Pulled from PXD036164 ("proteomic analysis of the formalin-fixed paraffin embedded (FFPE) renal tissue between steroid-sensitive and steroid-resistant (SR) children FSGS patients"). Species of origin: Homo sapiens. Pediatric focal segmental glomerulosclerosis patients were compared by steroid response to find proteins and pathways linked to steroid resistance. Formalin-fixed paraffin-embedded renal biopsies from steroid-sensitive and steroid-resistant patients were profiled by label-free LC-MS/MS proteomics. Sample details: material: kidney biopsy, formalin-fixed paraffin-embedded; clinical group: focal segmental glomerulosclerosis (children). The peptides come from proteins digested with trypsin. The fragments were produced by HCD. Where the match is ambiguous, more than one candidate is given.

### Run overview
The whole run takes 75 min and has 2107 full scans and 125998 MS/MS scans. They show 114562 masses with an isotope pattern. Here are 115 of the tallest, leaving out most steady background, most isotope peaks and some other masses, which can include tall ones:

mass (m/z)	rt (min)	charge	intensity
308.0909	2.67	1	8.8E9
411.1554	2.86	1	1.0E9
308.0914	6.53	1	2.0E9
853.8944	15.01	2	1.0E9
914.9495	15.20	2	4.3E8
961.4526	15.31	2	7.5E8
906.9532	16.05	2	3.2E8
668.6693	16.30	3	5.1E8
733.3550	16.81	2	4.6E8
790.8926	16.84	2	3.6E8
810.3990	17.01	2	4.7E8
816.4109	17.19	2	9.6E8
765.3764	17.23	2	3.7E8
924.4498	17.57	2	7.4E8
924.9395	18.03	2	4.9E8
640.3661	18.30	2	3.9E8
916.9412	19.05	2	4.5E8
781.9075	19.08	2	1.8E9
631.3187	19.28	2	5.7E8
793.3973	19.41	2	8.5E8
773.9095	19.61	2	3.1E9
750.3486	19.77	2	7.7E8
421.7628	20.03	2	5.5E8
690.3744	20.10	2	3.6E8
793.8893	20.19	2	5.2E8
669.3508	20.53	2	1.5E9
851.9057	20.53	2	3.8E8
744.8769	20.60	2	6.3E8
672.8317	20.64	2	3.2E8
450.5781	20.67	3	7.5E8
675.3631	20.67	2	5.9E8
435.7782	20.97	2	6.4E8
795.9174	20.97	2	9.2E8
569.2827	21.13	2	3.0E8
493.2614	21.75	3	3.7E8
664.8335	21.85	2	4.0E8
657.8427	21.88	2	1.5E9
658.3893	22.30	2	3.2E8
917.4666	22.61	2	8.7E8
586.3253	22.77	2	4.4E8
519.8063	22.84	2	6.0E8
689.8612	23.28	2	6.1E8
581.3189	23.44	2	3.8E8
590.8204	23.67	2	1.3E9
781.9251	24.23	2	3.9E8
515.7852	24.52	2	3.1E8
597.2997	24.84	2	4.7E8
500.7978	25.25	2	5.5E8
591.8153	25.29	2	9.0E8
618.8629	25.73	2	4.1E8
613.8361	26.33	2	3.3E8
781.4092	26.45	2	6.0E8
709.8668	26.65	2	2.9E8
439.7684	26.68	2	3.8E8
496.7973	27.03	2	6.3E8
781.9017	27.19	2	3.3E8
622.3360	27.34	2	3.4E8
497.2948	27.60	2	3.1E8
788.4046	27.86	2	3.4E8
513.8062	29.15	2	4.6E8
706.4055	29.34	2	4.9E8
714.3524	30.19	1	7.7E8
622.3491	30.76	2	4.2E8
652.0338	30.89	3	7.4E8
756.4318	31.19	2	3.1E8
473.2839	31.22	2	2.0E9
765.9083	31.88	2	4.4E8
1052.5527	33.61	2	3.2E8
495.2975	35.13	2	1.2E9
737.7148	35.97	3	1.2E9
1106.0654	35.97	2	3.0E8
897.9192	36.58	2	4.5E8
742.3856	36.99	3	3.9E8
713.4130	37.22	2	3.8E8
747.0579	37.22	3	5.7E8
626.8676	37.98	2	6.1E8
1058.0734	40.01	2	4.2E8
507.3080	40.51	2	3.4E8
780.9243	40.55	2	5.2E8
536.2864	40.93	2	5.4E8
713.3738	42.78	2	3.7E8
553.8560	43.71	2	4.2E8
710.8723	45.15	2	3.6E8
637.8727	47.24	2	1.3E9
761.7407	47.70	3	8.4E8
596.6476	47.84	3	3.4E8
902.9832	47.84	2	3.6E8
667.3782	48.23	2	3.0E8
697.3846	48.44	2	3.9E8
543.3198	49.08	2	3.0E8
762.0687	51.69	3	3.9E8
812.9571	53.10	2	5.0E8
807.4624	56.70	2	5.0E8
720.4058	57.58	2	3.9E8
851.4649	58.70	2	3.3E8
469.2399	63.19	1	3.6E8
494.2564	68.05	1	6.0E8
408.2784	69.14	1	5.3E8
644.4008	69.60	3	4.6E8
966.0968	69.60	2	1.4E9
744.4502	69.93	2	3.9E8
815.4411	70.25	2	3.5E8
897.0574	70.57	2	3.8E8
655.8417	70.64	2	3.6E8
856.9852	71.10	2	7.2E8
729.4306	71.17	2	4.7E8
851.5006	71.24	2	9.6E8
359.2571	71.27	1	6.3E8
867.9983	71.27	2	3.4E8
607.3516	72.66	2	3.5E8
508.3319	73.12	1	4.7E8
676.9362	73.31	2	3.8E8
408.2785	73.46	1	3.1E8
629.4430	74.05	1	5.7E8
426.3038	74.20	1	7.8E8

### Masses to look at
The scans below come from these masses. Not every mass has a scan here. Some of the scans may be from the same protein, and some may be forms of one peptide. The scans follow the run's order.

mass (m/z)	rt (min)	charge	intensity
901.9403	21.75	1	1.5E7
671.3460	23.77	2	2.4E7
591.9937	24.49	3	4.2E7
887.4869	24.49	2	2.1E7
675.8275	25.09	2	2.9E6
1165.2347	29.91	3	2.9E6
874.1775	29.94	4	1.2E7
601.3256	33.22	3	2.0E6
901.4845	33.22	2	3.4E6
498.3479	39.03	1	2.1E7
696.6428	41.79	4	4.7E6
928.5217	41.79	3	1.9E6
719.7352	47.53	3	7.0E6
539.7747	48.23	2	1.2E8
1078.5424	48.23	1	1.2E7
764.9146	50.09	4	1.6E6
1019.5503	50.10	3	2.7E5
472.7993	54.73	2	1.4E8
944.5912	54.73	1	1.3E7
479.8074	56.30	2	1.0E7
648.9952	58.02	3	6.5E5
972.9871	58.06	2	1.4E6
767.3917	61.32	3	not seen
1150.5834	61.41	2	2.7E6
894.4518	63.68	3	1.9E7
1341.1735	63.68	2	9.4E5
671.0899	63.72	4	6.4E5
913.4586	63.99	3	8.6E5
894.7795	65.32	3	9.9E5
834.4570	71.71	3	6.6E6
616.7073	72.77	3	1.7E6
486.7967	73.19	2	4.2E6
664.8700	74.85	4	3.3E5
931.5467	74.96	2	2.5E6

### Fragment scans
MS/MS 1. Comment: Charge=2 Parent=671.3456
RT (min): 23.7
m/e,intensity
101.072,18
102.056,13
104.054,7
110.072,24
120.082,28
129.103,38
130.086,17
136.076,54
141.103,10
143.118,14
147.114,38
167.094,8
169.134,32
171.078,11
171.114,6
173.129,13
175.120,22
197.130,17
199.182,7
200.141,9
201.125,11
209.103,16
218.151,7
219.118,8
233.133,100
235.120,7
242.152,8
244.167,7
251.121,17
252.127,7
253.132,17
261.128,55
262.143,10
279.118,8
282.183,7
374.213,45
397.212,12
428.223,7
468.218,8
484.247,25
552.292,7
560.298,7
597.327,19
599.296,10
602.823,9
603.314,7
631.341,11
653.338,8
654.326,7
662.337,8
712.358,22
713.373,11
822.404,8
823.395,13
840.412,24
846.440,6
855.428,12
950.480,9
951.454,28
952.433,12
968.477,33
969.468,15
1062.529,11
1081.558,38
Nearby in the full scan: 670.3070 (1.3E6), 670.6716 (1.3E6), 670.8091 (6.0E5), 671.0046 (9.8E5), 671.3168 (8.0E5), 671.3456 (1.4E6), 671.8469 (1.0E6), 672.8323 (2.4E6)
ID: M(ox)LLQQDLSSYK (confident)
Peak annotations:
| m/z | ion |
|---|---|
| 233.133 | a2 |
| 261.128 | b2 |
| 136.076 | imm Y |
| 374.213 | b3 |
| 1081.558 | y9 |
| 129.103 | y1-18 |
| 147.114 | y1 |
| 968.477 | y8 |
| 951.454 | y8-17 |
| 484.247 | y4 |
| 840.412 | y7 |
| 712.358 | y6 |
| 597.327 | y5 |
| 101.072 | imm Q |
| 130.086 | y1-17 |
| 197.130 | b2-64 |
| 823.395 | y7-17 |
| 173.129 | int. LS-28 |
| 397.212 | y3 |
| 201.125 | int. LS |
| 662.337 | prec-18^2+ |
| 242.152 | int. LQ |
| 822.404 | y7-18 |
| 104.054 | imm M |

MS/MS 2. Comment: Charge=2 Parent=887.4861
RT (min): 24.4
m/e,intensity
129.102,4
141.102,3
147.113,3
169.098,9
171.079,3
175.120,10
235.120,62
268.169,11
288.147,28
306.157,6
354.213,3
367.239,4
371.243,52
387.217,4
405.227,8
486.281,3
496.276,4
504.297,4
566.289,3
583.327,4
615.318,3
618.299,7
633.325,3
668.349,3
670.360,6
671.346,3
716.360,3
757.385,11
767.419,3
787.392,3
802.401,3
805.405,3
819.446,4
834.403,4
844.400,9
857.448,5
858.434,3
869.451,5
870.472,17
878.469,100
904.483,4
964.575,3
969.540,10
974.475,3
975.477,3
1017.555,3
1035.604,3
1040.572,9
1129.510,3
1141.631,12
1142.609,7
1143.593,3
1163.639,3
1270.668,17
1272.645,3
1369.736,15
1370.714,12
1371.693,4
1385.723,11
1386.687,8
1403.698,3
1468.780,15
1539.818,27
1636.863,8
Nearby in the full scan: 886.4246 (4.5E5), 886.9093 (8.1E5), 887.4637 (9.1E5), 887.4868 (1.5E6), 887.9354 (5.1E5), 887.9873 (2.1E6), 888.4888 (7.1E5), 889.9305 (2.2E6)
ID: HPAVVETAVISSPDPVR (confident)
Peak annotations:
| m/z | ion |
|---|---|
| 878.469 | prec-18^2+ |
| 235.120 | b2 |
| 371.243 | y3 |
| 288.147 | b3-18 |
| 1539.818 | y15 |
| 870.472 | y8 |
| 1270.668 | y12 |
| 1369.736 | y13 |
| 1468.780 | y14 |
| 1141.631 | y11 |
| 268.169 | int. PAV |
| 757.385 | y7 |
| 1385.723 | b14-18 |
| 969.540 | y9 |
| 175.120 | y1 |
| 1040.572 | y10 |
| 169.098 | int. PA |
| 1636.863 | y16 |
| 405.227 | b4 |
| 670.360 | y6 |
| 306.157 | b3 |
| 504.297 | b5 |
| 583.327 | y5 |
| 496.276 | int. PAVVE |
| 387.217 | b4-18 |
| 904.483 | b9 |
| 1017.555 | b10 |
| 1403.698 | b14 |
| 633.325 | b6 |
| 615.318 | b6-18 |
| 486.281 | b5-18 |
| 141.102 | int. PA-28 |
| 354.213 | y3-17 |
| 716.360 | b7-18 |
| 566.289 | y5-17 |
| 805.405 | b8 |

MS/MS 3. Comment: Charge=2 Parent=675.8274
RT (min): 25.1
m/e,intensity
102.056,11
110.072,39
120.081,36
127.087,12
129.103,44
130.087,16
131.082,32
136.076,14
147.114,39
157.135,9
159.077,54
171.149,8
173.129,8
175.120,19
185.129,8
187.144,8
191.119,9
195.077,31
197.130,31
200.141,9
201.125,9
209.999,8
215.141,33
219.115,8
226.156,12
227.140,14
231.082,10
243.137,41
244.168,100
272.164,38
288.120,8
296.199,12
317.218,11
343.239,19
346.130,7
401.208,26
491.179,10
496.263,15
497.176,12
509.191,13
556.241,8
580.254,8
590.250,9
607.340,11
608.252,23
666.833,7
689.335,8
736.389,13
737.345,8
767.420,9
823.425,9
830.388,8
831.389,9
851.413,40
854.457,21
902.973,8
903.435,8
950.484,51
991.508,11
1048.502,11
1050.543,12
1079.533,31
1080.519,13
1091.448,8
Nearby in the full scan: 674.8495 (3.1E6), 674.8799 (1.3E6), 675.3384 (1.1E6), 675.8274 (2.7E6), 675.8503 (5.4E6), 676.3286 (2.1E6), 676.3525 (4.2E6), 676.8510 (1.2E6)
ID: (fo)-MAEHSYSSLGLK (likely)
Peak annotations:
| m/z | ion |
|---|---|
| 129.103 | y1-18 |
| 110.072 | imm H |
| 147.114 | y1 |
| 854.457 | y8 |
| 130.087 | y1-17 |
| 496.263 | y9^2+ |
| 136.076 | imm Y |
| 497.176 | b4 |
| 991.508 | y9 |
| 102.056 | imm E |
| 317.218 | y3 |
| 231.082 | b2 |
| 767.420 | y7 |
| 1091.448 | b10 |

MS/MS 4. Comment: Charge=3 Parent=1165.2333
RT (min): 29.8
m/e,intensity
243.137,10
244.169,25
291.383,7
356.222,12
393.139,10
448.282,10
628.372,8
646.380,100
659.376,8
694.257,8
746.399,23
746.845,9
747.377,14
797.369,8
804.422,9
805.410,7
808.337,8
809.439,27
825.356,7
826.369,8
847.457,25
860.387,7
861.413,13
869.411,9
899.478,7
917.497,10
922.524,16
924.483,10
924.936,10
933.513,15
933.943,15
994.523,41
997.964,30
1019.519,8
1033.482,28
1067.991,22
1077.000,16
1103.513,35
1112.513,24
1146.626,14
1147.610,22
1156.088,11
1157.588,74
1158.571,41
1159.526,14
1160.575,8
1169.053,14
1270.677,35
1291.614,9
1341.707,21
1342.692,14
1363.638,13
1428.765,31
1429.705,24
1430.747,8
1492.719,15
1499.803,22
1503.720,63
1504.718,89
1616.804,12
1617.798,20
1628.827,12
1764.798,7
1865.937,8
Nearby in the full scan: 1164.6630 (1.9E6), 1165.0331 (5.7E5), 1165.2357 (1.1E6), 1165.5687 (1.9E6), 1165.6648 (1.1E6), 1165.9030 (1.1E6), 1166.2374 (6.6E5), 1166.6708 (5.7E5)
ID: LLNEASTTHHC(cam)VETGSQEASAIYFTSGTSGLPK (probable)
Peak annotations:
| m/z | ion |
|---|---|
| 1157.588 | y11 |
| 1503.720 | y29-18^2+ |
| 994.523 | y10 |
| 1270.677 | y12 |
| 1103.513 | b21-18^2+ |
| 1428.765 | y14 |
| 997.964 | b18^2+ |
| 1033.482 | b19^2+ |
| 847.457 | y9 |
| 244.169 | y2 |
| 1112.513 | b21^2+ |
| 746.399 | y8 |
| 1499.803 | y15 |
| 1067.991 | b20-18^2+ |
| 1341.707 | y13 |
| 1077.000 | b20^2+ |
| 1492.719 | b13 |
| 1169.053 | b22^2+ |
| 1159.526 | prec-17^3+ |
| 1363.638 | b12 |
| 1628.827 | y16 |
| 924.936 | b17-17^2+ |
| 869.411 | b16^2+ |
| 746.845 | b13^2+ |
| 659.376 | y7 |
| 797.369 | b14^2+ |
| 860.387 | b16-18^2+ |

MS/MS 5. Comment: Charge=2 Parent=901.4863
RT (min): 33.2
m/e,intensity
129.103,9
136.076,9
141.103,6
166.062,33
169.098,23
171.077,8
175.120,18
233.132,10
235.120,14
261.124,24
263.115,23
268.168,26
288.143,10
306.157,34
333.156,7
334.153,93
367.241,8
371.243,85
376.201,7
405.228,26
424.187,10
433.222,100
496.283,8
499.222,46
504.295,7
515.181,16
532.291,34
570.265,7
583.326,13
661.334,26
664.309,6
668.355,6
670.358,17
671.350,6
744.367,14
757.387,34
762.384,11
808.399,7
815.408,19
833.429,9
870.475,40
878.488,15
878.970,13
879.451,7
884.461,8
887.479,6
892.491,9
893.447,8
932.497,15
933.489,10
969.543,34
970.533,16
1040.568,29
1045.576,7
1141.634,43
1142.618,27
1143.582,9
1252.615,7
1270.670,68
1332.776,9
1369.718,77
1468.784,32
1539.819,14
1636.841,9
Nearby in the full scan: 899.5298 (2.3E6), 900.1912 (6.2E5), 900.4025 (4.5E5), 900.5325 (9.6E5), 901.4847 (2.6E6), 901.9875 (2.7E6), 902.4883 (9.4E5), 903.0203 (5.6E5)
Compared with scan 2, this peptide measures about 28.00 Da heavier. Shared peaks include scan 2's y5, y6, y7, y8, y9, y10, y11 and y12. Shifted by that mass: scan 2's b2 to 263.115, b3 to 334.153, b4 to 433.222, b5 to 532.291, b6 to 661.334.
ID: (fo)-HPAVVETAVISSPDPVR (probable)
Peak annotations:
| m/z | ion |
|---|---|
| 433.222 | b4 |
| 334.153 | b3 |
| 371.243 | y3 |
| 1270.670 | y12 |
| 1141.634 | y11 |
| 870.475 | y8 |
| 532.291 | b5 |
| 969.543 | y9 |
| 306.157 | a3 |
| 757.387 | y7 |
| 166.062 | b1 |
| 1040.568 | y10 |
| 661.334 | b6 |
| 268.168 | int. PAV |
| 405.228 | a4 |
| 263.115 | b2 |
| 169.098 | int. PA |
| 815.408 | b8-18 |
| 175.120 | y1 |
| 670.358 | y6 |
| 932.497 | b9 |
| 744.367 | b7-18 |
| 235.120 | a2 |
| 583.326 | y5 |
| 762.384 | b7 |
| 833.429 | b8 |
| 496.283 | int. PAVVE |
| 1045.576 | b10 |
| 504.295 | a5 |
| 141.103 | int. PA-28 |

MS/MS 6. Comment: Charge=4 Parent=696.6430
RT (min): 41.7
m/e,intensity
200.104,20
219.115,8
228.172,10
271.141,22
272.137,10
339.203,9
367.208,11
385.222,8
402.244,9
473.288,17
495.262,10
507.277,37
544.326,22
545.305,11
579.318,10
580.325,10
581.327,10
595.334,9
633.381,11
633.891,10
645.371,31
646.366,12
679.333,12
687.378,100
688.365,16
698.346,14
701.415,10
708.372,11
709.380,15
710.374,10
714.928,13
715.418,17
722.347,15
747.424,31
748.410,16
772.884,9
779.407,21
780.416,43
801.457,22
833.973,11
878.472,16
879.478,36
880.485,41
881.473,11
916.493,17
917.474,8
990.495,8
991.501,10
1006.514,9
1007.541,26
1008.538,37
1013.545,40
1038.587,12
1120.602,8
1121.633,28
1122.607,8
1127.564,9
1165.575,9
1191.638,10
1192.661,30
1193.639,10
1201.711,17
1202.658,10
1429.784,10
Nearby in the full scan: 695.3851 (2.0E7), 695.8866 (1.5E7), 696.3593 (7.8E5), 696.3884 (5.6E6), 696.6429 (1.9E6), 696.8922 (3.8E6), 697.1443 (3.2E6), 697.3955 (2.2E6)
ID: VKPIRPIGIFSGYVENPDK(fo)TAANIR (probable)
Peak annotations:
| m/z | ion |
|---|---|
| 1013.545 | y9 |
| 507.277 | y9^2+ |
| 645.371 | y6 |
| 544.326 | y5 |
| 801.457 | y7 |
| 916.493 | y8 |
| 473.288 | y4 |
| 714.928 | b13^2+ |
| 633.381 | b12^2+ |
| 228.172 | b2 |
| 1191.638 | b22^2+ |
| 402.244 | y3 |
| 1127.564 | y10 |
| 990.495 | y18^2+ |
| 385.222 | y3-17 |
| 1120.602 | b20^2+ |

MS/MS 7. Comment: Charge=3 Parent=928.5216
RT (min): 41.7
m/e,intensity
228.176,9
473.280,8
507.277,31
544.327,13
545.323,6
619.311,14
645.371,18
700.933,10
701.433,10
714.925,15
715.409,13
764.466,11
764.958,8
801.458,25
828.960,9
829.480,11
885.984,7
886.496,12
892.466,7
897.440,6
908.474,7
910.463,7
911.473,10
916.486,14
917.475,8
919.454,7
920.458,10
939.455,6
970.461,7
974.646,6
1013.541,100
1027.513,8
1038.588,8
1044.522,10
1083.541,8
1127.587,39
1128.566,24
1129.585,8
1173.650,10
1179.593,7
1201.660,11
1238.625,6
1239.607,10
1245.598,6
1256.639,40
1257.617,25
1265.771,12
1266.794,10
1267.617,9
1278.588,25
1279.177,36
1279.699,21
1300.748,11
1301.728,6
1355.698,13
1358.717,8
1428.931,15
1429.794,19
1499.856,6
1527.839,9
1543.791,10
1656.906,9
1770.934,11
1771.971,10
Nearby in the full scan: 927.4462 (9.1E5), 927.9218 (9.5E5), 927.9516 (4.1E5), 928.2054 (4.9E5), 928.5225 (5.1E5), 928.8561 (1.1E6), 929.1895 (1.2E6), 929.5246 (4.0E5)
ID: VKPIRPIGIFSGYVENPDK(fo)TAANIR (possible)
Peak annotations:
| m/z | ion |
|---|---|
| 1013.541 | y9 |
| 1256.639 | y11 |
| 1127.587 | y10 |
| 507.277 | y9^2+ |
| 801.458 | y7 |
| 645.371 | y6 |
| 714.925 | b13^2+ |
| 916.486 | y8 |
| 1355.698 | y12 |
| 544.327 | y5 |
| 1265.771 | b12 |
| 764.466 | b14^2+ |
| 1239.607 | y11-17 |
| 473.280 | y4 |
| 885.984 | b16^2+ |
| 974.646 | b9 |
| 1238.625 | y11-18 |

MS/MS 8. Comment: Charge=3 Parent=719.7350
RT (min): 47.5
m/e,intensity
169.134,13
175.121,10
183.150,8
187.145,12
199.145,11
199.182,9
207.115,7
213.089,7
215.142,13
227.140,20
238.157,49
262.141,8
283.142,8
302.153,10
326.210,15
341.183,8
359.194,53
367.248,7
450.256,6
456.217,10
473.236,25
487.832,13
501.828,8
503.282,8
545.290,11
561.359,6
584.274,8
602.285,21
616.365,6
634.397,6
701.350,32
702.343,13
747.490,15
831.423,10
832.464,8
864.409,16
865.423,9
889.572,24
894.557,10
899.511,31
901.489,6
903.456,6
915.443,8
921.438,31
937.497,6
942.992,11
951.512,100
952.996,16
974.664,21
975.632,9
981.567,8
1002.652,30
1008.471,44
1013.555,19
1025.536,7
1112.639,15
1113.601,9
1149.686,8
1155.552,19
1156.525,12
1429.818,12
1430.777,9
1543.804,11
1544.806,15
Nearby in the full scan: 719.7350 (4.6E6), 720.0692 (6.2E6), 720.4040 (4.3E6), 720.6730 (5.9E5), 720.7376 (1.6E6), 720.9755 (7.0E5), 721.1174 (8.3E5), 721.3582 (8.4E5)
ID: VK(fo)PIRPIGIFSGYVENPDK (likely); alternatively (fo)-VKPIRPIGIFSGYVENPDK (unlikely)
The doubt is over which residue is modified.
Peak annotations (best match):
| m/z | ion |
|---|---|
| 951.512 | y17^2+ |
| 359.194 | y3 |
| 238.157 | b2-18 |
| 1008.471 | y9 |
| 701.350 | y6 |
| 921.438 | y8 |
| 1002.652 | b9 |
| 473.236 | y4 |
| 889.572 | b8 |
| 602.285 | y5 |
| 1155.552 | y10 |
| 864.409 | y7 |
| 942.992 | y17-17^2+ |
| 456.217 | y4-17 |
| 501.828 | b9^2+ |
| 584.274 | y5-18 |
| 341.183 | y3-18 |
| 262.141 | y2 |
| 367.248 | int. PIR |
| 213.089 | int. PD |

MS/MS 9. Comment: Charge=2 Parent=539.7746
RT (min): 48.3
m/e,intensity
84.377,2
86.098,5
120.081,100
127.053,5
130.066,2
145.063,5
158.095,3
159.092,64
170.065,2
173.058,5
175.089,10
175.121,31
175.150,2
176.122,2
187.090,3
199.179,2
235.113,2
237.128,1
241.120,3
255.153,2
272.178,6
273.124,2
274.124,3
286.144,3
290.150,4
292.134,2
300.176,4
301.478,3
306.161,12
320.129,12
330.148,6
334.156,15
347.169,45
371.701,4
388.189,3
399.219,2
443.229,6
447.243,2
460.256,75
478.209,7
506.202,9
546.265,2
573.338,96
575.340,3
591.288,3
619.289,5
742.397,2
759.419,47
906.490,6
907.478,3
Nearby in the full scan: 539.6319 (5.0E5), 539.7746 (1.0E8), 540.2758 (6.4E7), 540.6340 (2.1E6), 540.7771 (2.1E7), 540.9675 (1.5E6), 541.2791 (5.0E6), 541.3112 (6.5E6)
ID: GDFWLLGDR (confident)
Peak annotations:
| m/z | ion |
|---|---|
| 120.081 | imm F |
| 573.338 | y5 |
| 460.256 | y4 |
| 159.092 | imm W |
| 759.419 | y6 |
| 347.169 | y3 |
| 175.121 | y1 |
| 334.156 | int. FW |
| 306.161 | int. FW-28 |
| 320.129 | b3 |
| 506.202 | b4 |
| 478.209 | a4 |
| 330.148 | y3-17 |
| 443.229 | y4-17 |
| 906.490 | y7 |
| 86.098 | imm L/I |
| 173.058 | b2 |
| 619.289 | b5 |
| 145.063 | a2 |
| 371.701 | y6-17^2+ |
| 290.150 | y2 |
| 286.144 | int. LGD |
| 158.095 | y1-17 |
| 273.124 | y2-17 |
| 447.243 | int. FWL |
| 292.134 | a3 |
| 742.397 | y6-17 |

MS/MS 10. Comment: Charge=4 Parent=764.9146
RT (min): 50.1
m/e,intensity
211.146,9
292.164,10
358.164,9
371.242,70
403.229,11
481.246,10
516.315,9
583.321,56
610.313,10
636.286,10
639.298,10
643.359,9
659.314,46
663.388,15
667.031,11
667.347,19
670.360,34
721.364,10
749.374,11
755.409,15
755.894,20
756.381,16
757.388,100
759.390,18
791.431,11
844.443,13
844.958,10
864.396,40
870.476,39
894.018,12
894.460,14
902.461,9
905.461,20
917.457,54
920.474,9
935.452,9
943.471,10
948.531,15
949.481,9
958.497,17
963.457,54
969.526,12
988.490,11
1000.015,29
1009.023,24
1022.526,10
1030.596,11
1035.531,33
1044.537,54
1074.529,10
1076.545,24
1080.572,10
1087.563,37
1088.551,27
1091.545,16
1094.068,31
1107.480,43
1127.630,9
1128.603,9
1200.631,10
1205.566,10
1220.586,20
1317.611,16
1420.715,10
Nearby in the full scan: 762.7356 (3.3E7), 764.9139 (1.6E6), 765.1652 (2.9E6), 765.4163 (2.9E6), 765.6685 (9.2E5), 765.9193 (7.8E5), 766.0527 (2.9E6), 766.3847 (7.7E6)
ID: IGPSEVENALMK(me)HPAVVETAVISSPDPVR (unlikely); alternatively IGPSE(me)VENALMKHPAVVETAVISSPDPVR (unlikely); alternatively IGPSEVE(me)NALMKHPAVVETAVISSPDPVR (unlikely)
The doubt is over which residue is modified.
Peak annotations (best match):
| m/z | ion |
|---|---|
| 757.388 | y7 |
| 371.242 | y3 |
| 583.321 | y5 |
| 1044.537 | b20^2+ |
| 870.476 | y8 |
| 670.360 | y6 |
| 1035.531 | b20-18^2+ |
| 1094.068 | b21^2+ |
| 1000.015 | b19-18^2+ |
| 1009.023 | b19^2+ |
| 759.390 | b14^2+ |
| 958.497 | b18^2+ |
| 844.443 | b16^2+ |
| 969.526 | y9 |
| 292.164 | y5^2+ |
| 1420.715 | b13 |
| 949.481 | b18-18^2+ |

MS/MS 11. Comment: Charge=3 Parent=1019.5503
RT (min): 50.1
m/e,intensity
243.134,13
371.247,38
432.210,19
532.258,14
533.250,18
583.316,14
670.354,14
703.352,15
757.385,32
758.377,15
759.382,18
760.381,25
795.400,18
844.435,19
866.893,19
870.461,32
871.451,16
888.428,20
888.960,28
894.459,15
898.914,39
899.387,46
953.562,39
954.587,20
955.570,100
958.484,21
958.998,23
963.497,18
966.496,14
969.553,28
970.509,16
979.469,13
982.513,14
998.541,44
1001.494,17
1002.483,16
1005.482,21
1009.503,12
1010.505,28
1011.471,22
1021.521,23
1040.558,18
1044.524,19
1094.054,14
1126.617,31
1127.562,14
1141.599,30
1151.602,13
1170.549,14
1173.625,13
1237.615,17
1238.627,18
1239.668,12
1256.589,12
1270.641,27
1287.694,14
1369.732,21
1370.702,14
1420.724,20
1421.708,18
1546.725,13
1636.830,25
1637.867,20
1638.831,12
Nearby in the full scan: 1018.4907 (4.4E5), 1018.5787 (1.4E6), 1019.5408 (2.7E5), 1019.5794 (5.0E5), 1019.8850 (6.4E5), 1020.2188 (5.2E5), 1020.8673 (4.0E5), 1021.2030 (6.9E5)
ID: IGPSEVENALMK(me)HPAVVETAVISSPDPVR (unlikely)
Peak annotations:
| m/z | ion |
|---|---|
| 371.247 | y3 |
| 757.385 | y7 |
| 870.461 | y8 |
| 1141.599 | y11 |
| 1010.505 | b10 |
| 969.553 | y9 |
| 1270.641 | y12 |
| 958.484 | b18^2+ |
| 1369.732 | y13 |
| 1420.724 | b13 |
| 1044.524 | b20^2+ |
| 844.435 | b16^2+ |
| 1040.558 | y10 |
| 759.382 | b14^2+ |
| 1237.615 | b24^2+ |
| 670.354 | y6 |
| 1094.054 | b21^2+ |
| 583.316 | b6 |
| 982.513 | a10 |

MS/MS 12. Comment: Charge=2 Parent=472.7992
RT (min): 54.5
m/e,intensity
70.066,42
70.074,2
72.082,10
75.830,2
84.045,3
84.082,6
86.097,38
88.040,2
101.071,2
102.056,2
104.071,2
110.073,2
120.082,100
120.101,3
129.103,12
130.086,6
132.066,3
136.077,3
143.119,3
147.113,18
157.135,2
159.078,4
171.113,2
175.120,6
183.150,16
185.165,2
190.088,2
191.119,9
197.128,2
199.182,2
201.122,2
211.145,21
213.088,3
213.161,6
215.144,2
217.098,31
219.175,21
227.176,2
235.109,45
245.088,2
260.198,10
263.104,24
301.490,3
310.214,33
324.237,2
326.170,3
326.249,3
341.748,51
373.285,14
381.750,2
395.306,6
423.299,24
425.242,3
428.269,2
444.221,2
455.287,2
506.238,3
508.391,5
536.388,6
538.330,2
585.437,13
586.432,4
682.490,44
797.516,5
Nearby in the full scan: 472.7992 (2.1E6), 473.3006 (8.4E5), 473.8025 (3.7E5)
ID: FDPLVILK (confident)
Peak annotations:
| m/z | ion |
|---|---|
| 120.082 | imm F |
| 341.748 | y6^2+ |
| 235.109 | a2 |
| 682.490 | y6 |
| 70.066 | imm P |
| 86.097 | imm L/I |
| 310.214 | int. PLV |
| 423.299 | int. PLVI |
| 263.104 | b2 |
| 211.145 | int. PL |
| 147.113 | y1 |
| 183.150 | int. PL-28 |
| 373.285 | y3 |
| 585.437 | y5 |
| 129.103 | y1-18 |
| 260.198 | y2 |
| 72.082 | imm V |
| 84.082 | imm K-17 |
| 130.086 | y1-17 |
| 213.161 | int. LV |
| 797.516 | y7 |
| 326.170 | int. DPL |
| 425.242 | int. DPLV |
| 213.088 | int. DP |
| 199.182 | int. IL-28 |
| 185.165 | int. LV-28 |
| 227.176 | int. IL |
| 88.040 | imm D |

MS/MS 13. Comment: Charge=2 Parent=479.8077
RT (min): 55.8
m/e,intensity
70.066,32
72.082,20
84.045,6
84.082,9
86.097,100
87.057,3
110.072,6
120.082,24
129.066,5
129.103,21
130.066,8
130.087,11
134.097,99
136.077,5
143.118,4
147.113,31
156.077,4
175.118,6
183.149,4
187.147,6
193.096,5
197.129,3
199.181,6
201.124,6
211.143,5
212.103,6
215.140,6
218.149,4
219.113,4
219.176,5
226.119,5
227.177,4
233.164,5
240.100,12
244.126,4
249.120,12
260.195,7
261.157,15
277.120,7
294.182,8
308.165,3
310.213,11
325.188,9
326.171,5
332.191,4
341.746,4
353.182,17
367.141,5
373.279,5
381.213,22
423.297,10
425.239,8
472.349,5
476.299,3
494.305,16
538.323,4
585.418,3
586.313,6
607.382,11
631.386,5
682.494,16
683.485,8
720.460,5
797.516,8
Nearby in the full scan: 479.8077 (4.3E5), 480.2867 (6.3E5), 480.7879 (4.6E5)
ID: unidentified

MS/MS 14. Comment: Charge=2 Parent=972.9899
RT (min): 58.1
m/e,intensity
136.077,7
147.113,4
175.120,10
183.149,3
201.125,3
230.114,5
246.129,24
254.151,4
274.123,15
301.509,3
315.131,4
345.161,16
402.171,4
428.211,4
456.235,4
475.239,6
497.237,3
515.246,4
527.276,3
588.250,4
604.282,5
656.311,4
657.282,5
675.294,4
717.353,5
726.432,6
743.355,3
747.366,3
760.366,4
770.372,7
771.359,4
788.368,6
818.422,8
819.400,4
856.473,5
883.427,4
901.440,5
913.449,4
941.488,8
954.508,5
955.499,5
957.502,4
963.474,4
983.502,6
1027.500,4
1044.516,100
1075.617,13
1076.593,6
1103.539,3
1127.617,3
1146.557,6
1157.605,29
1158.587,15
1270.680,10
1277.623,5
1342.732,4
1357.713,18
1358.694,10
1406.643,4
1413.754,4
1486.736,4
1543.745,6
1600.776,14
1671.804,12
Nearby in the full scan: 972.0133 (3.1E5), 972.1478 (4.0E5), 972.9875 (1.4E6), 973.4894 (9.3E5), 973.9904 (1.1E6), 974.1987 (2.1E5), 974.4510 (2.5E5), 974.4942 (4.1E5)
ID: C(cam)LAGGESLLPETLENWR (confident)
Peak annotations:
| m/z | ion |
|---|---|
| 1044.516 | y8 |
| 1157.605 | y9 |
| 246.129 | a2 |
| 1357.713 | y11 |
| 345.161 | b3 |
| 274.123 | b2 |
| 1600.776 | y14 |
| 1671.804 | y15 |
| 175.120 | y1 |
| 1270.680 | y10 |
| 818.422 | y6 |
| 1543.745 | y13 |
| 788.368 | b8 |
| 475.239 | y3 |
| 604.282 | y4 |
| 901.440 | b9 |
| 588.250 | b6 |
| 760.366 | a8 |
| 1027.500 | y8-17 |
| 883.427 | b9-18 |
| 1486.736 | y12 |
| 315.131 | int. AGGE |
| 201.125 | int. SL |

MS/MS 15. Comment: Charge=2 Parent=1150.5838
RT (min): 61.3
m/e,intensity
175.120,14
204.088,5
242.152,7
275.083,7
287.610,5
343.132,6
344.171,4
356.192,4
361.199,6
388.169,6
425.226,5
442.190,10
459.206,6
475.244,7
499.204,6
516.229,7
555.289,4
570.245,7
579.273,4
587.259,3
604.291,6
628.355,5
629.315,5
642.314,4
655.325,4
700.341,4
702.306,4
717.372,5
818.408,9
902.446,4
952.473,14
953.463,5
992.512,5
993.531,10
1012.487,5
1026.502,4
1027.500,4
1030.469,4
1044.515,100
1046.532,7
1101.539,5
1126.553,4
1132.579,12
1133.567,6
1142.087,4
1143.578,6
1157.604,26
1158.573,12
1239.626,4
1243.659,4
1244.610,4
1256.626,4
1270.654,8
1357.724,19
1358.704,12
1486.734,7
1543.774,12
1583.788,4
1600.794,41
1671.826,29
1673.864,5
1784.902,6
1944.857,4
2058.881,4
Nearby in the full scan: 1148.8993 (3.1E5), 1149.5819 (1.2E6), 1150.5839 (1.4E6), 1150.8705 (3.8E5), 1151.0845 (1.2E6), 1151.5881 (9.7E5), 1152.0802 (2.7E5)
Compared with scan 14, the neutral mass is about 355.19 Da heavier. Shared peaks include that scan's y8, y9, y10, y11, y12, y13, y14 and y15. Moved by the same mass: scan 14's b2 to 629.315 (b5 here), b3 to 700.341 (b6 here), b9 to 1256.626 (b12 here).
ID: LQNC(cam)LAGGESLLPETLENWR (confident)
Peak annotations:
| m/z | ion |
|---|---|
| 1044.515 | y8 |
| 1600.794 | y14 |
| 1671.826 | y15 |
| 1157.604 | y9 |
| 1357.724 | y11 |
| 175.120 | y1 |
| 1543.774 | y13 |
| 818.408 | y6 |
| 1270.654 | y10 |
| 475.244 | y3 |
| 516.229 | b4 |
| 1486.734 | y12 |
| 275.083 | int. NC(cam) |
| 242.152 | b2 |
| 1784.902 | y16 |
| 388.169 | int. NC(cam)L |
| 499.204 | b4-17 |
| 459.206 | int. NC(cam)LA |
| 604.291 | y4 |
| 361.199 | y2 |
| 717.372 | y5 |
| 629.315 | b5 |
| 356.192 | b3 |
| 700.341 | b6 |
| 1027.500 | y8-17 |
| 1030.469 | b10 |
| 1239.626 | b12-17 |
| 344.171 | y2-17 |
| 1026.502 | y8-18 |
| 1256.626 | b12 |
| 1583.788 | b15 |
| 587.259 | y4-17 |

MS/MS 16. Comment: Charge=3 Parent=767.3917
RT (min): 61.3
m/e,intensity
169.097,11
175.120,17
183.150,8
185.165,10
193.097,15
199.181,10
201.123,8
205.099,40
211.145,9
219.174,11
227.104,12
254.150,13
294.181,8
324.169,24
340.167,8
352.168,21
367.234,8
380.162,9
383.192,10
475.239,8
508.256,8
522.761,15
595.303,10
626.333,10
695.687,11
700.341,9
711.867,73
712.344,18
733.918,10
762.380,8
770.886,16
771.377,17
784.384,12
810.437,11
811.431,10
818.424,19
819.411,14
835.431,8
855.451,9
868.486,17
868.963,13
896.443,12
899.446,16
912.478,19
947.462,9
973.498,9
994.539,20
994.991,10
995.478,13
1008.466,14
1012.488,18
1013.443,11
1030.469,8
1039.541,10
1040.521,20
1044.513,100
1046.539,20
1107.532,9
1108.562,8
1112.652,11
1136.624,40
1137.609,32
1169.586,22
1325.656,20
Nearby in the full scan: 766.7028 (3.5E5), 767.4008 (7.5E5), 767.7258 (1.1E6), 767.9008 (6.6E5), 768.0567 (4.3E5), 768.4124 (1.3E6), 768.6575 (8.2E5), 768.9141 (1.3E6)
The same neutral mass as scan 15, at another charge and at about the same time. Recurring here: scan 15's b6, b10, y1, y3, y6 and y8.
ID: LQNC(cam)LAGGESLLPETLENWR (probable)
Peak annotations:
| m/z | ion |
|---|---|
| 1044.513 | y8 |
| 818.424 | y6 |
| 175.120 | y1 |
| 522.761 | y8^2+ |
| 1013.443 | b10-17 |
| 700.341 | b6 |
| 947.462 | y7 |
| 475.239 | y3 |
| 1030.469 | b10 |

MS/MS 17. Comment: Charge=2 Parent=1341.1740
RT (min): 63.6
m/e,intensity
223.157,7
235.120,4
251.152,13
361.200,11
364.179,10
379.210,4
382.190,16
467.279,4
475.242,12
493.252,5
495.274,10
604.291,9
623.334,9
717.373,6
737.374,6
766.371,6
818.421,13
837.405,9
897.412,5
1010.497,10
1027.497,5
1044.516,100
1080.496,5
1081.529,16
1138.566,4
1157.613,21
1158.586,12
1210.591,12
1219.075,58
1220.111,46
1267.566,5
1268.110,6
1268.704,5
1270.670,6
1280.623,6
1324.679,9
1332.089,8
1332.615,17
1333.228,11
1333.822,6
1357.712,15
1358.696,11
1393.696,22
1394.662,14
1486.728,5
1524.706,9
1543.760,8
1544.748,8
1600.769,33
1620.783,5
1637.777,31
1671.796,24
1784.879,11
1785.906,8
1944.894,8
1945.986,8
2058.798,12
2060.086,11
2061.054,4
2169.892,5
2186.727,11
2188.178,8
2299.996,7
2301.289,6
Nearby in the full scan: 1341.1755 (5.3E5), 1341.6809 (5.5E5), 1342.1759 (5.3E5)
Compared with scan 16, this peptide measures about 381.18 Da heavier. Shared peaks include that scan's y3, y6 and y8. Moved by the same mass: scan 16's b6 to 1081.529 (b9 here).
ID: FPHLQNC(cam)LAGGESLLPETLENWR (confident)
Peak annotations:
| m/z | ion |
|---|---|
| 1044.516 | y8 |
| 1600.769 | y14 |
| 1157.613 | y9 |
| 1081.529 | b9 |
| 382.190 | b3 |
| 1357.712 | y11 |
| 818.421 | y6 |
| 251.152 | int. HL |
| 475.242 | y3 |
| 1210.591 | y21-17^2+ |
| 361.200 | y2 |
| 495.274 | b4 |
| 364.179 | b3-18 |
| 1010.497 | b8 |
| 604.291 | y4 |
| 623.334 | b5 |
| 1524.706 | b14 |
| 1543.760 | y13 |
| 223.157 | int. HL-28 |
| 737.374 | b6 |
| 1270.670 | y10 |
| 717.373 | y5 |
| 1486.728 | y12 |
| 1027.497 | y8-17 |
| 1620.783 | b15-17 |
| 897.412 | b7 |
| 493.252 | int. HLQN |
| 1138.566 | b10 |
| 235.120 | int. PH |
| 467.279 | a4 |
| 379.210 | int. HLQ |

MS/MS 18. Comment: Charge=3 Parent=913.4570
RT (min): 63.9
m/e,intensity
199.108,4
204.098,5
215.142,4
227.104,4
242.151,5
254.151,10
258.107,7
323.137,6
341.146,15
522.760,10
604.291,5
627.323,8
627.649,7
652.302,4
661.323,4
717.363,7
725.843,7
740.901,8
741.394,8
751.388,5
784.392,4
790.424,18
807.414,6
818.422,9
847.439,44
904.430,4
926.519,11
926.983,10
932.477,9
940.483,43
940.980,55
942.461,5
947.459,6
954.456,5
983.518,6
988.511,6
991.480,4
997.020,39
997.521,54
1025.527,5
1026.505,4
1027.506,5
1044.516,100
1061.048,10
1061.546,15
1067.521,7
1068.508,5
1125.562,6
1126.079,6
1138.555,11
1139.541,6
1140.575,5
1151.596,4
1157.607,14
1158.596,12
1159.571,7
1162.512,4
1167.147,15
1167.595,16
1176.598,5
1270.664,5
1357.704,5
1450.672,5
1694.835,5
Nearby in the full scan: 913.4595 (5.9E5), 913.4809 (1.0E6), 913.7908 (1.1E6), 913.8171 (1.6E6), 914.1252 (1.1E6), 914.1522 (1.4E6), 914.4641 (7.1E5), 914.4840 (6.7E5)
ID: FPH(cam)LQNC(cam)LAGGESLLPETLENWR (unlikely); alternatively (cam)-FPHLQNC(cam)LAGGESLLPETLENWR (unlikely)
The doubt is over which residue is modified.
Peak annotations (best match):
| m/z | ion |
|---|---|
| 1044.516 | y8 |
| 1157.607 | y9 |
| 1138.555 | b9 |
| 522.760 | y8^2+ |
| 818.422 | y6 |
| 627.323 | y10-17^2+ |
| 1067.521 | b8 |
| 725.843 | b13-18^2+ |
| 717.363 | y5 |
| 947.459 | y7 |
| 1027.506 | y8-18 M+1 |
| 1270.664 | y10 |
| 604.291 | y4 |
| 1140.575 | y9-17 |
| 1357.704 | y11 |
| 1694.835 | b15 |
| 1450.672 | b13-18 |
| 242.151 | int. LAG |
| 1026.505 | y8-18 |

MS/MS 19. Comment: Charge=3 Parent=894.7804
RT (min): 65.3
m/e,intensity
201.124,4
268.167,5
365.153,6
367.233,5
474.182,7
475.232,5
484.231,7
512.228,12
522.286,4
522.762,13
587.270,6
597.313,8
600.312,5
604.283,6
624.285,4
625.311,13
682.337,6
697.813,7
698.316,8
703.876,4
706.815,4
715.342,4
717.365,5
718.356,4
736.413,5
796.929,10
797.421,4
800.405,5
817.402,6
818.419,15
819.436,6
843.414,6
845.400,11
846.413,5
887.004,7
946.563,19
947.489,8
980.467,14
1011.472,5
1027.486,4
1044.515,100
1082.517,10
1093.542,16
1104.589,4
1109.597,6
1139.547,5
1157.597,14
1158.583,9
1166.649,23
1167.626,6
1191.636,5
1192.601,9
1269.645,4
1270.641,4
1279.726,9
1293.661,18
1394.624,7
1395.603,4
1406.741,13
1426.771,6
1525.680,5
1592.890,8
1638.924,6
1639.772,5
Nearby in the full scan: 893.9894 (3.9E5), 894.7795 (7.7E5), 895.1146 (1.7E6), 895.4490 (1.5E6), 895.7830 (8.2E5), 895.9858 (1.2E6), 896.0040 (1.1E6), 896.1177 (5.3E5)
Relative to scan 17, this peptide measures about 0.99 Da heavier. The peaks in common include scan 17's y3, y4, y5, y6, y8 and y9. Moved by the same mass: that scan's b8 to 1011.472, b9 to 1082.517, b10 to 1139.547, b14 to 1525.680.
ID: FPHLQN(deam)C(cam)LAGGESLLPETLENWR (likely); alternatively FPHLQ(deam)NC(cam)LAGGESLLPETLENWR (unlikely)
The doubt is over which residue is modified.
Peak annotations (best match):
| m/z | ion |
|---|---|
| 1044.515 | y8 |
| 818.419 | y6 |
| 1157.597 | y9 |
| 522.762 | y8^2+ |
| 1082.517 | b9 |
| 698.316 | b13-17^2+ |
| 697.813 | b13-18^2+ |
| 1394.624 | b13-18 |
| 604.283 | y4 |
| 475.232 | y3 |
| 717.365 | y5 |
| 1011.472 | b8 |
| 1139.547 | b10 |
| 800.405 | y6-18 |
| 1525.680 | b14 |
| 1027.486 | y8-17 |
| 706.815 | b13^2+ |
| 1395.603 | b13-17 |

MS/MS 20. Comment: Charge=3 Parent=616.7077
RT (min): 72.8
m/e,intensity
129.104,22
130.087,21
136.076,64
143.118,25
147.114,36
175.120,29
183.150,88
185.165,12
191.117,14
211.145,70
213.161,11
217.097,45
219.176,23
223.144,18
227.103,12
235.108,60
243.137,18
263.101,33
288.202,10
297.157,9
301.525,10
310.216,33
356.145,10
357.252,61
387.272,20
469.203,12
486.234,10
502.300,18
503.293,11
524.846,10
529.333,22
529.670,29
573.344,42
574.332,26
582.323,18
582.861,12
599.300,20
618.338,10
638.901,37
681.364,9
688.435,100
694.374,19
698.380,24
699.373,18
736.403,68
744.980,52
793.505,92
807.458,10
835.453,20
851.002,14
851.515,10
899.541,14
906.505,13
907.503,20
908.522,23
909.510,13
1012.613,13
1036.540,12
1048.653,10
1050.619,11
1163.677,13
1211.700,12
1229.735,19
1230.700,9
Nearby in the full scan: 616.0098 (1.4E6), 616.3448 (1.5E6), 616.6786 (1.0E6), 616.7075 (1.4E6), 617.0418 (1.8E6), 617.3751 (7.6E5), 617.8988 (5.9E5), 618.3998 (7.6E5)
Against scan 12, the neutral mass is about 903.52 Da heavier. Shared peaks include that scan's b2 and y1. Shifted by that mass, divided by the ion's charge: that scan's y6^2+ to 793.505 (y14^2+ here).
ID: FDPLVILK(me)TLSSYPIK (probable)
Peak annotations:
| m/z | ion |
|---|---|
| 688.435 | y12^2+ |
| 793.505 | y14^2+ |
| 183.150 | int. PL-28 |
| 211.145 | int. PL |
| 136.076 | imm Y |
| 357.252 | y3 |
| 235.108 | a2 |
| 744.980 | y13^2+ |
| 573.344 | y10-18^2+ |
| 638.901 | y11^2+ |
| 147.114 | y1 |
| 263.101 | b2 |
| 310.216 | int. PLV |
| 908.522 | y8 |
| 129.104 | y1-18 |
| 130.087 | y1-17 |
| 694.374 | y6 |
| 851.002 | y15^2+ |
| 185.165 | int. LV-28 |
| 503.293 | y4-17 |
| 213.161 | int. LV |
| 1050.619 | y9 |
| 851.515 | b15^2+ |
| 807.458 | y7 |

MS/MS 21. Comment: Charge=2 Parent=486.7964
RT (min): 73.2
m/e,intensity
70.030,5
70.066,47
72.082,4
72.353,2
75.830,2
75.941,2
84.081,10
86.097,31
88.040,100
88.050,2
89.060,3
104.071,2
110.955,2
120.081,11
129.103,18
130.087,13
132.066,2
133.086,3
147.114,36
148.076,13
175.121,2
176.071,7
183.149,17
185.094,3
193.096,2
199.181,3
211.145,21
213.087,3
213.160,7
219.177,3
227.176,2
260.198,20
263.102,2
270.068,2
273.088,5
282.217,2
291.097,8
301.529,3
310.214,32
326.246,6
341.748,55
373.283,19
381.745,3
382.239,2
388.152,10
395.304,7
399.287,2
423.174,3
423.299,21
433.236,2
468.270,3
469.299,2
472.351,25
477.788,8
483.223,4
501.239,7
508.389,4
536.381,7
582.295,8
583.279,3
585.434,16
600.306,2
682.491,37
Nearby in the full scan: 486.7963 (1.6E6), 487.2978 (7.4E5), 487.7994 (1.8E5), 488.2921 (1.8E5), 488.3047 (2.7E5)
Relative to scan 12, the neutral mass is about 27.99 Da heavier. Recurring here: scan 12's y1, y2, y3, y5, y6 and y6^2+. Shifted by that mass: that scan's b2 to 291.097.
ID: (fo)-FDPLVILK (likely)
Peak annotations:
| m/z | ion |
|---|---|
| 88.040 | imm D |
| 341.748 | y6^2+ |
| 70.066 | imm P |
| 682.491 | y6 |
| 147.114 | y1 |
| 310.214 | int. PLV |
| 86.097 | imm L/I |
| 472.351 | y4 |
| 211.145 | int. PL |
| 423.299 | int. PLVI |
| 260.198 | y2 |
| 373.283 | y3 |
| 129.103 | y1-18 |
| 183.149 | int. PL-28 |
| 585.434 | y5 |
| 148.076 | a1 |
| 130.087 | y1-17 |
| 120.081 | imm F |
| 84.081 | imm K-17 |
| 388.152 | b3 |
| 291.097 | b2 |
| 477.788 | prec-18^2+ |
| 582.295 | b5-18 |
| 176.071 | b1 |
| 536.381 | int. PLVIL |
| 213.160 | int. LV |
| 501.239 | b4 |
| 326.246 | int. LVI |
| 273.088 | b2-18 |
| 72.082 | imm V |
| 483.223 | b4-18 |
| 185.094 | int. DP-28 |
| 199.181 | int. IL-28 |
| 213.087 | int. DP |
| 227.176 | int. IL |
| 600.306 | b5 |
| 263.102 | a2 |

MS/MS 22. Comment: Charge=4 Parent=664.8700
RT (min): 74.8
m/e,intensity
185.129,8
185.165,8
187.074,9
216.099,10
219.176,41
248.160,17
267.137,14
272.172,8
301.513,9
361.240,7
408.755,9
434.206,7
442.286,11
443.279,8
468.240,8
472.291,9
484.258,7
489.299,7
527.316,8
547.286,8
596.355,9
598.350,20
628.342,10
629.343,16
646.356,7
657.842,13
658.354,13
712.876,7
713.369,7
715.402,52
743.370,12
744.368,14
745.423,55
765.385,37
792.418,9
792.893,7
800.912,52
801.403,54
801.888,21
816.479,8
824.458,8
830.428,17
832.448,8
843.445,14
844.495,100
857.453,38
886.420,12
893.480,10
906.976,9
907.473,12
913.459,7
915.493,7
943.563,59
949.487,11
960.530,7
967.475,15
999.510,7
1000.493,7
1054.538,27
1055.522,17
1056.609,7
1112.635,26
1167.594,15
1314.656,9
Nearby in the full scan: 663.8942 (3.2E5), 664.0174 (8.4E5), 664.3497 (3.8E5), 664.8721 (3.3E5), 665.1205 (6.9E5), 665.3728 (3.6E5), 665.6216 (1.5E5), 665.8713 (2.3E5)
ID: GEVVKAFVILASQFLSHDPEQLTK (probable); alternatively GEVVKAFIVLASQFLSHDPEQLTK (unlikely)
The peaks leave doubt about the order of one residue pair.
Peak annotations (best match):
| m/z | ion |
|---|---|
| 943.563 | b9 |
| 745.423 | b14^2+ |
| 800.912 | y14^2+ |
| 715.402 | y6 |
| 857.453 | y15^2+ |
| 765.385 | y13^2+ |
| 248.160 | y2 |
| 830.428 | y7 |
| 967.475 | y8 |
| 1167.594 | y10 |
| 657.842 | y11^2+ |
| 949.487 | y8-18 |
| 1314.656 | y11 |
| 472.291 | b9^2+ |
| 187.074 | b2 |
| 361.240 | y3 |
| 434.206 | int. ASQF |
| 489.299 | y4 |
| 712.876 | y12-18^2+ |

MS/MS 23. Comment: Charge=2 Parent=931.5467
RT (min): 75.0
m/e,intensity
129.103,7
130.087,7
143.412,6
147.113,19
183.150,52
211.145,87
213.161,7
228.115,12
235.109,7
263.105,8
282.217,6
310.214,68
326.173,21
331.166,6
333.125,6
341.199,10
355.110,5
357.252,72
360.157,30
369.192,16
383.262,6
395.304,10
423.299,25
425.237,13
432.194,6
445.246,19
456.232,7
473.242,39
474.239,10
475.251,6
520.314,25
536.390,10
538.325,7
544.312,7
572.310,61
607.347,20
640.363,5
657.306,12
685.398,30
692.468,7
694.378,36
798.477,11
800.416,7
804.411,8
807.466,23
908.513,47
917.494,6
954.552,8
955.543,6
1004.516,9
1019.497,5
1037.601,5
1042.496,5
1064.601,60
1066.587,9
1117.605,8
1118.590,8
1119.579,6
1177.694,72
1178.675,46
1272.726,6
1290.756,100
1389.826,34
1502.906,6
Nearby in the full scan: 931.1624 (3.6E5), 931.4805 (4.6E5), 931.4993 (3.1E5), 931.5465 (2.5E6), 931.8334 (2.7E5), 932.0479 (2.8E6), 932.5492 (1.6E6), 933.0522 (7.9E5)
Compared with scan 20, this peptide measures about 13.98 Da heavier. The peaks in common include scan 20's b2, y1, y3, y6, y7 and y8. Shifted by that mass: that scan's y9 to 1064.601.
ID: FDPLVILK(fo)TLSSYPIK (probable)
Peak annotations:
| m/z | ion |
|---|---|
| 1290.756 | y11 |
| 211.145 | int. PL |
| 1177.694 | y10 |
| 357.252 | y3 |
| 310.214 | int. PLV |
| 572.310 | b5 |
| 1064.601 | y9 |
| 183.150 | int. PL-28 |
| 908.513 | y8 |
| 473.242 | b4 |
| 694.378 | y6 |
| 1389.826 | y12 |
| 685.398 | b6 |
| 360.157 | b3 |
| 423.299 | int. PLVI |
| 520.314 | y4 |
| 807.466 | y7 |
| 326.173 | int. DPL |
| 607.347 | y5 |
| 445.246 | a4 |
| 147.113 | y1 |
| 798.477 | b7 |
| 263.105 | b2 |
| 129.103 | y1-18 |
| 235.109 | a2 |
| 544.312 | a5 |
| 130.087 | y1-17 |
| 213.161 | int. LV |
| 1502.906 | y13 |
| 1037.601 | b9-18 |

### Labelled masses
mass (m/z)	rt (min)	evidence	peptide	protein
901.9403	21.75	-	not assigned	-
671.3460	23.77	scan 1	M(ox)LLQQDLSSYK	ACSM2B (or a close relative)
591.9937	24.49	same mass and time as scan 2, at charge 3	HPAVVETAVISSPDPVR	ACSM2B (or a close relative)
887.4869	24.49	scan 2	HPAVVETAVISSPDPVR	ACSM2B (or a close relative)
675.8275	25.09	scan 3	(fo)-MAEHSYSSLGLK (uncertain)	ACSM2B (or a close relative), if the peptide is right
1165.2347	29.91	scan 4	LLNEASTTHHC(cam)VETGSQEASAIYFTSGTSGLPK	ACSM2B (or a close relative)
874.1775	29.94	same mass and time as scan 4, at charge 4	LLNEASTTHHC(cam)VETGSQEASAIYFTSGTSGLPK	ACSM2B (or a close relative)
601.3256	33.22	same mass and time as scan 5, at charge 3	(fo)-HPAVVETAVISSPDPVR	ACSM2B (or a close relative)
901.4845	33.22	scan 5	(fo)-HPAVVETAVISSPDPVR	ACSM2B (or a close relative)
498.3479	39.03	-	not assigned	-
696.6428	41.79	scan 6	VKPIRPIGIFSGYVENPDK(fo)TAANIR	ACSM2B
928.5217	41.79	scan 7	VKPIRPIGIFSGYVENPDK(fo)TAANIR (only a guess)	ACSM2B, if the peptide is right
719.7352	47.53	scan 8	VK(fo)PIRPIGIFSGYVENPDK (site uncertain)	ACSM2B
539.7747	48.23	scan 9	GDFWLLGDR	ACSM2B (or a close relative)
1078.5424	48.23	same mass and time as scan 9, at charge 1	GDFWLLGDR	ACSM2B (or a close relative)
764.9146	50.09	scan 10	IGPSEVENALMK(me)HPAVVETAVISSPDPVR (only a guess)	ACSM2B, if the peptide is right
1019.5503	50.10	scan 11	IGPSEVENALMK(me)HPAVVETAVISSPDPVR (only a guess)	ACSM2B, if the peptide is right
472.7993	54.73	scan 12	FDPLVILK	ACSM2B (or a close relative)
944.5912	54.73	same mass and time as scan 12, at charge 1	FDPLVILK	ACSM2B (or a close relative)
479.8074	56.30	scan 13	not assigned	-
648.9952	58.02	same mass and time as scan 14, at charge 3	C(cam)LAGGESLLPETLENWR	ACSM2B
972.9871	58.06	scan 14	C(cam)LAGGESLLPETLENWR	ACSM2B
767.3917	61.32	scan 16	LQNC(cam)LAGGESLLPETLENWR	ACSM2B
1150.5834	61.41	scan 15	LQNC(cam)LAGGESLLPETLENWR	ACSM2B
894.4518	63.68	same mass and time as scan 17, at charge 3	FPHLQNC(cam)LAGGESLLPETLENWR	ACSM2B
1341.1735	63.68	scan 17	FPHLQNC(cam)LAGGESLLPETLENWR	ACSM2B
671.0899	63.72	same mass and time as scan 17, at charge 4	FPHLQNC(cam)LAGGESLLPETLENWR	ACSM2B
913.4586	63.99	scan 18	FPH(cam)LQNC(cam)LAGGESLLPETLENWR (only a guess)	ACSM2B, if the peptide is right
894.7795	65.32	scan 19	FPHLQN(deam)C(cam)LAGGESLLPETLENWR (site uncertain)	ACSM2B
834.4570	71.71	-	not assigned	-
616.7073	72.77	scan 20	FDPLVILK(me)TLSSYPIK	ACSM2B (or a close relative)
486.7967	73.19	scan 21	(fo)-FDPLVILK (uncertain)	ACSM2B (or a close relative), if the peptide is right
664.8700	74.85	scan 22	GEVVKAFVILASQFLSHDPEQLTK	ACSM2B
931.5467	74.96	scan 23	FDPLVILK(fo)TLSSYPIK	ACSM2B (or a close relative)

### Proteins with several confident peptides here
- Scans 1, 2, 4, 5, 6, 8, 9, 12, 14, 15, 16, 17, 19, 20, 22 and 23: 12 peptides of Acyl-coenzyme A synthetase ACSM2B, mitochondrial (ACSM2B, Q68CK6). These scans cover residues 197-229, 291-306, 317-350, 414-447 and 485-525 of its 577 residues. 6 of the peptides could also come from a close relative. Scans 3, 7, 10, 11, 18 and 21 may belong here too.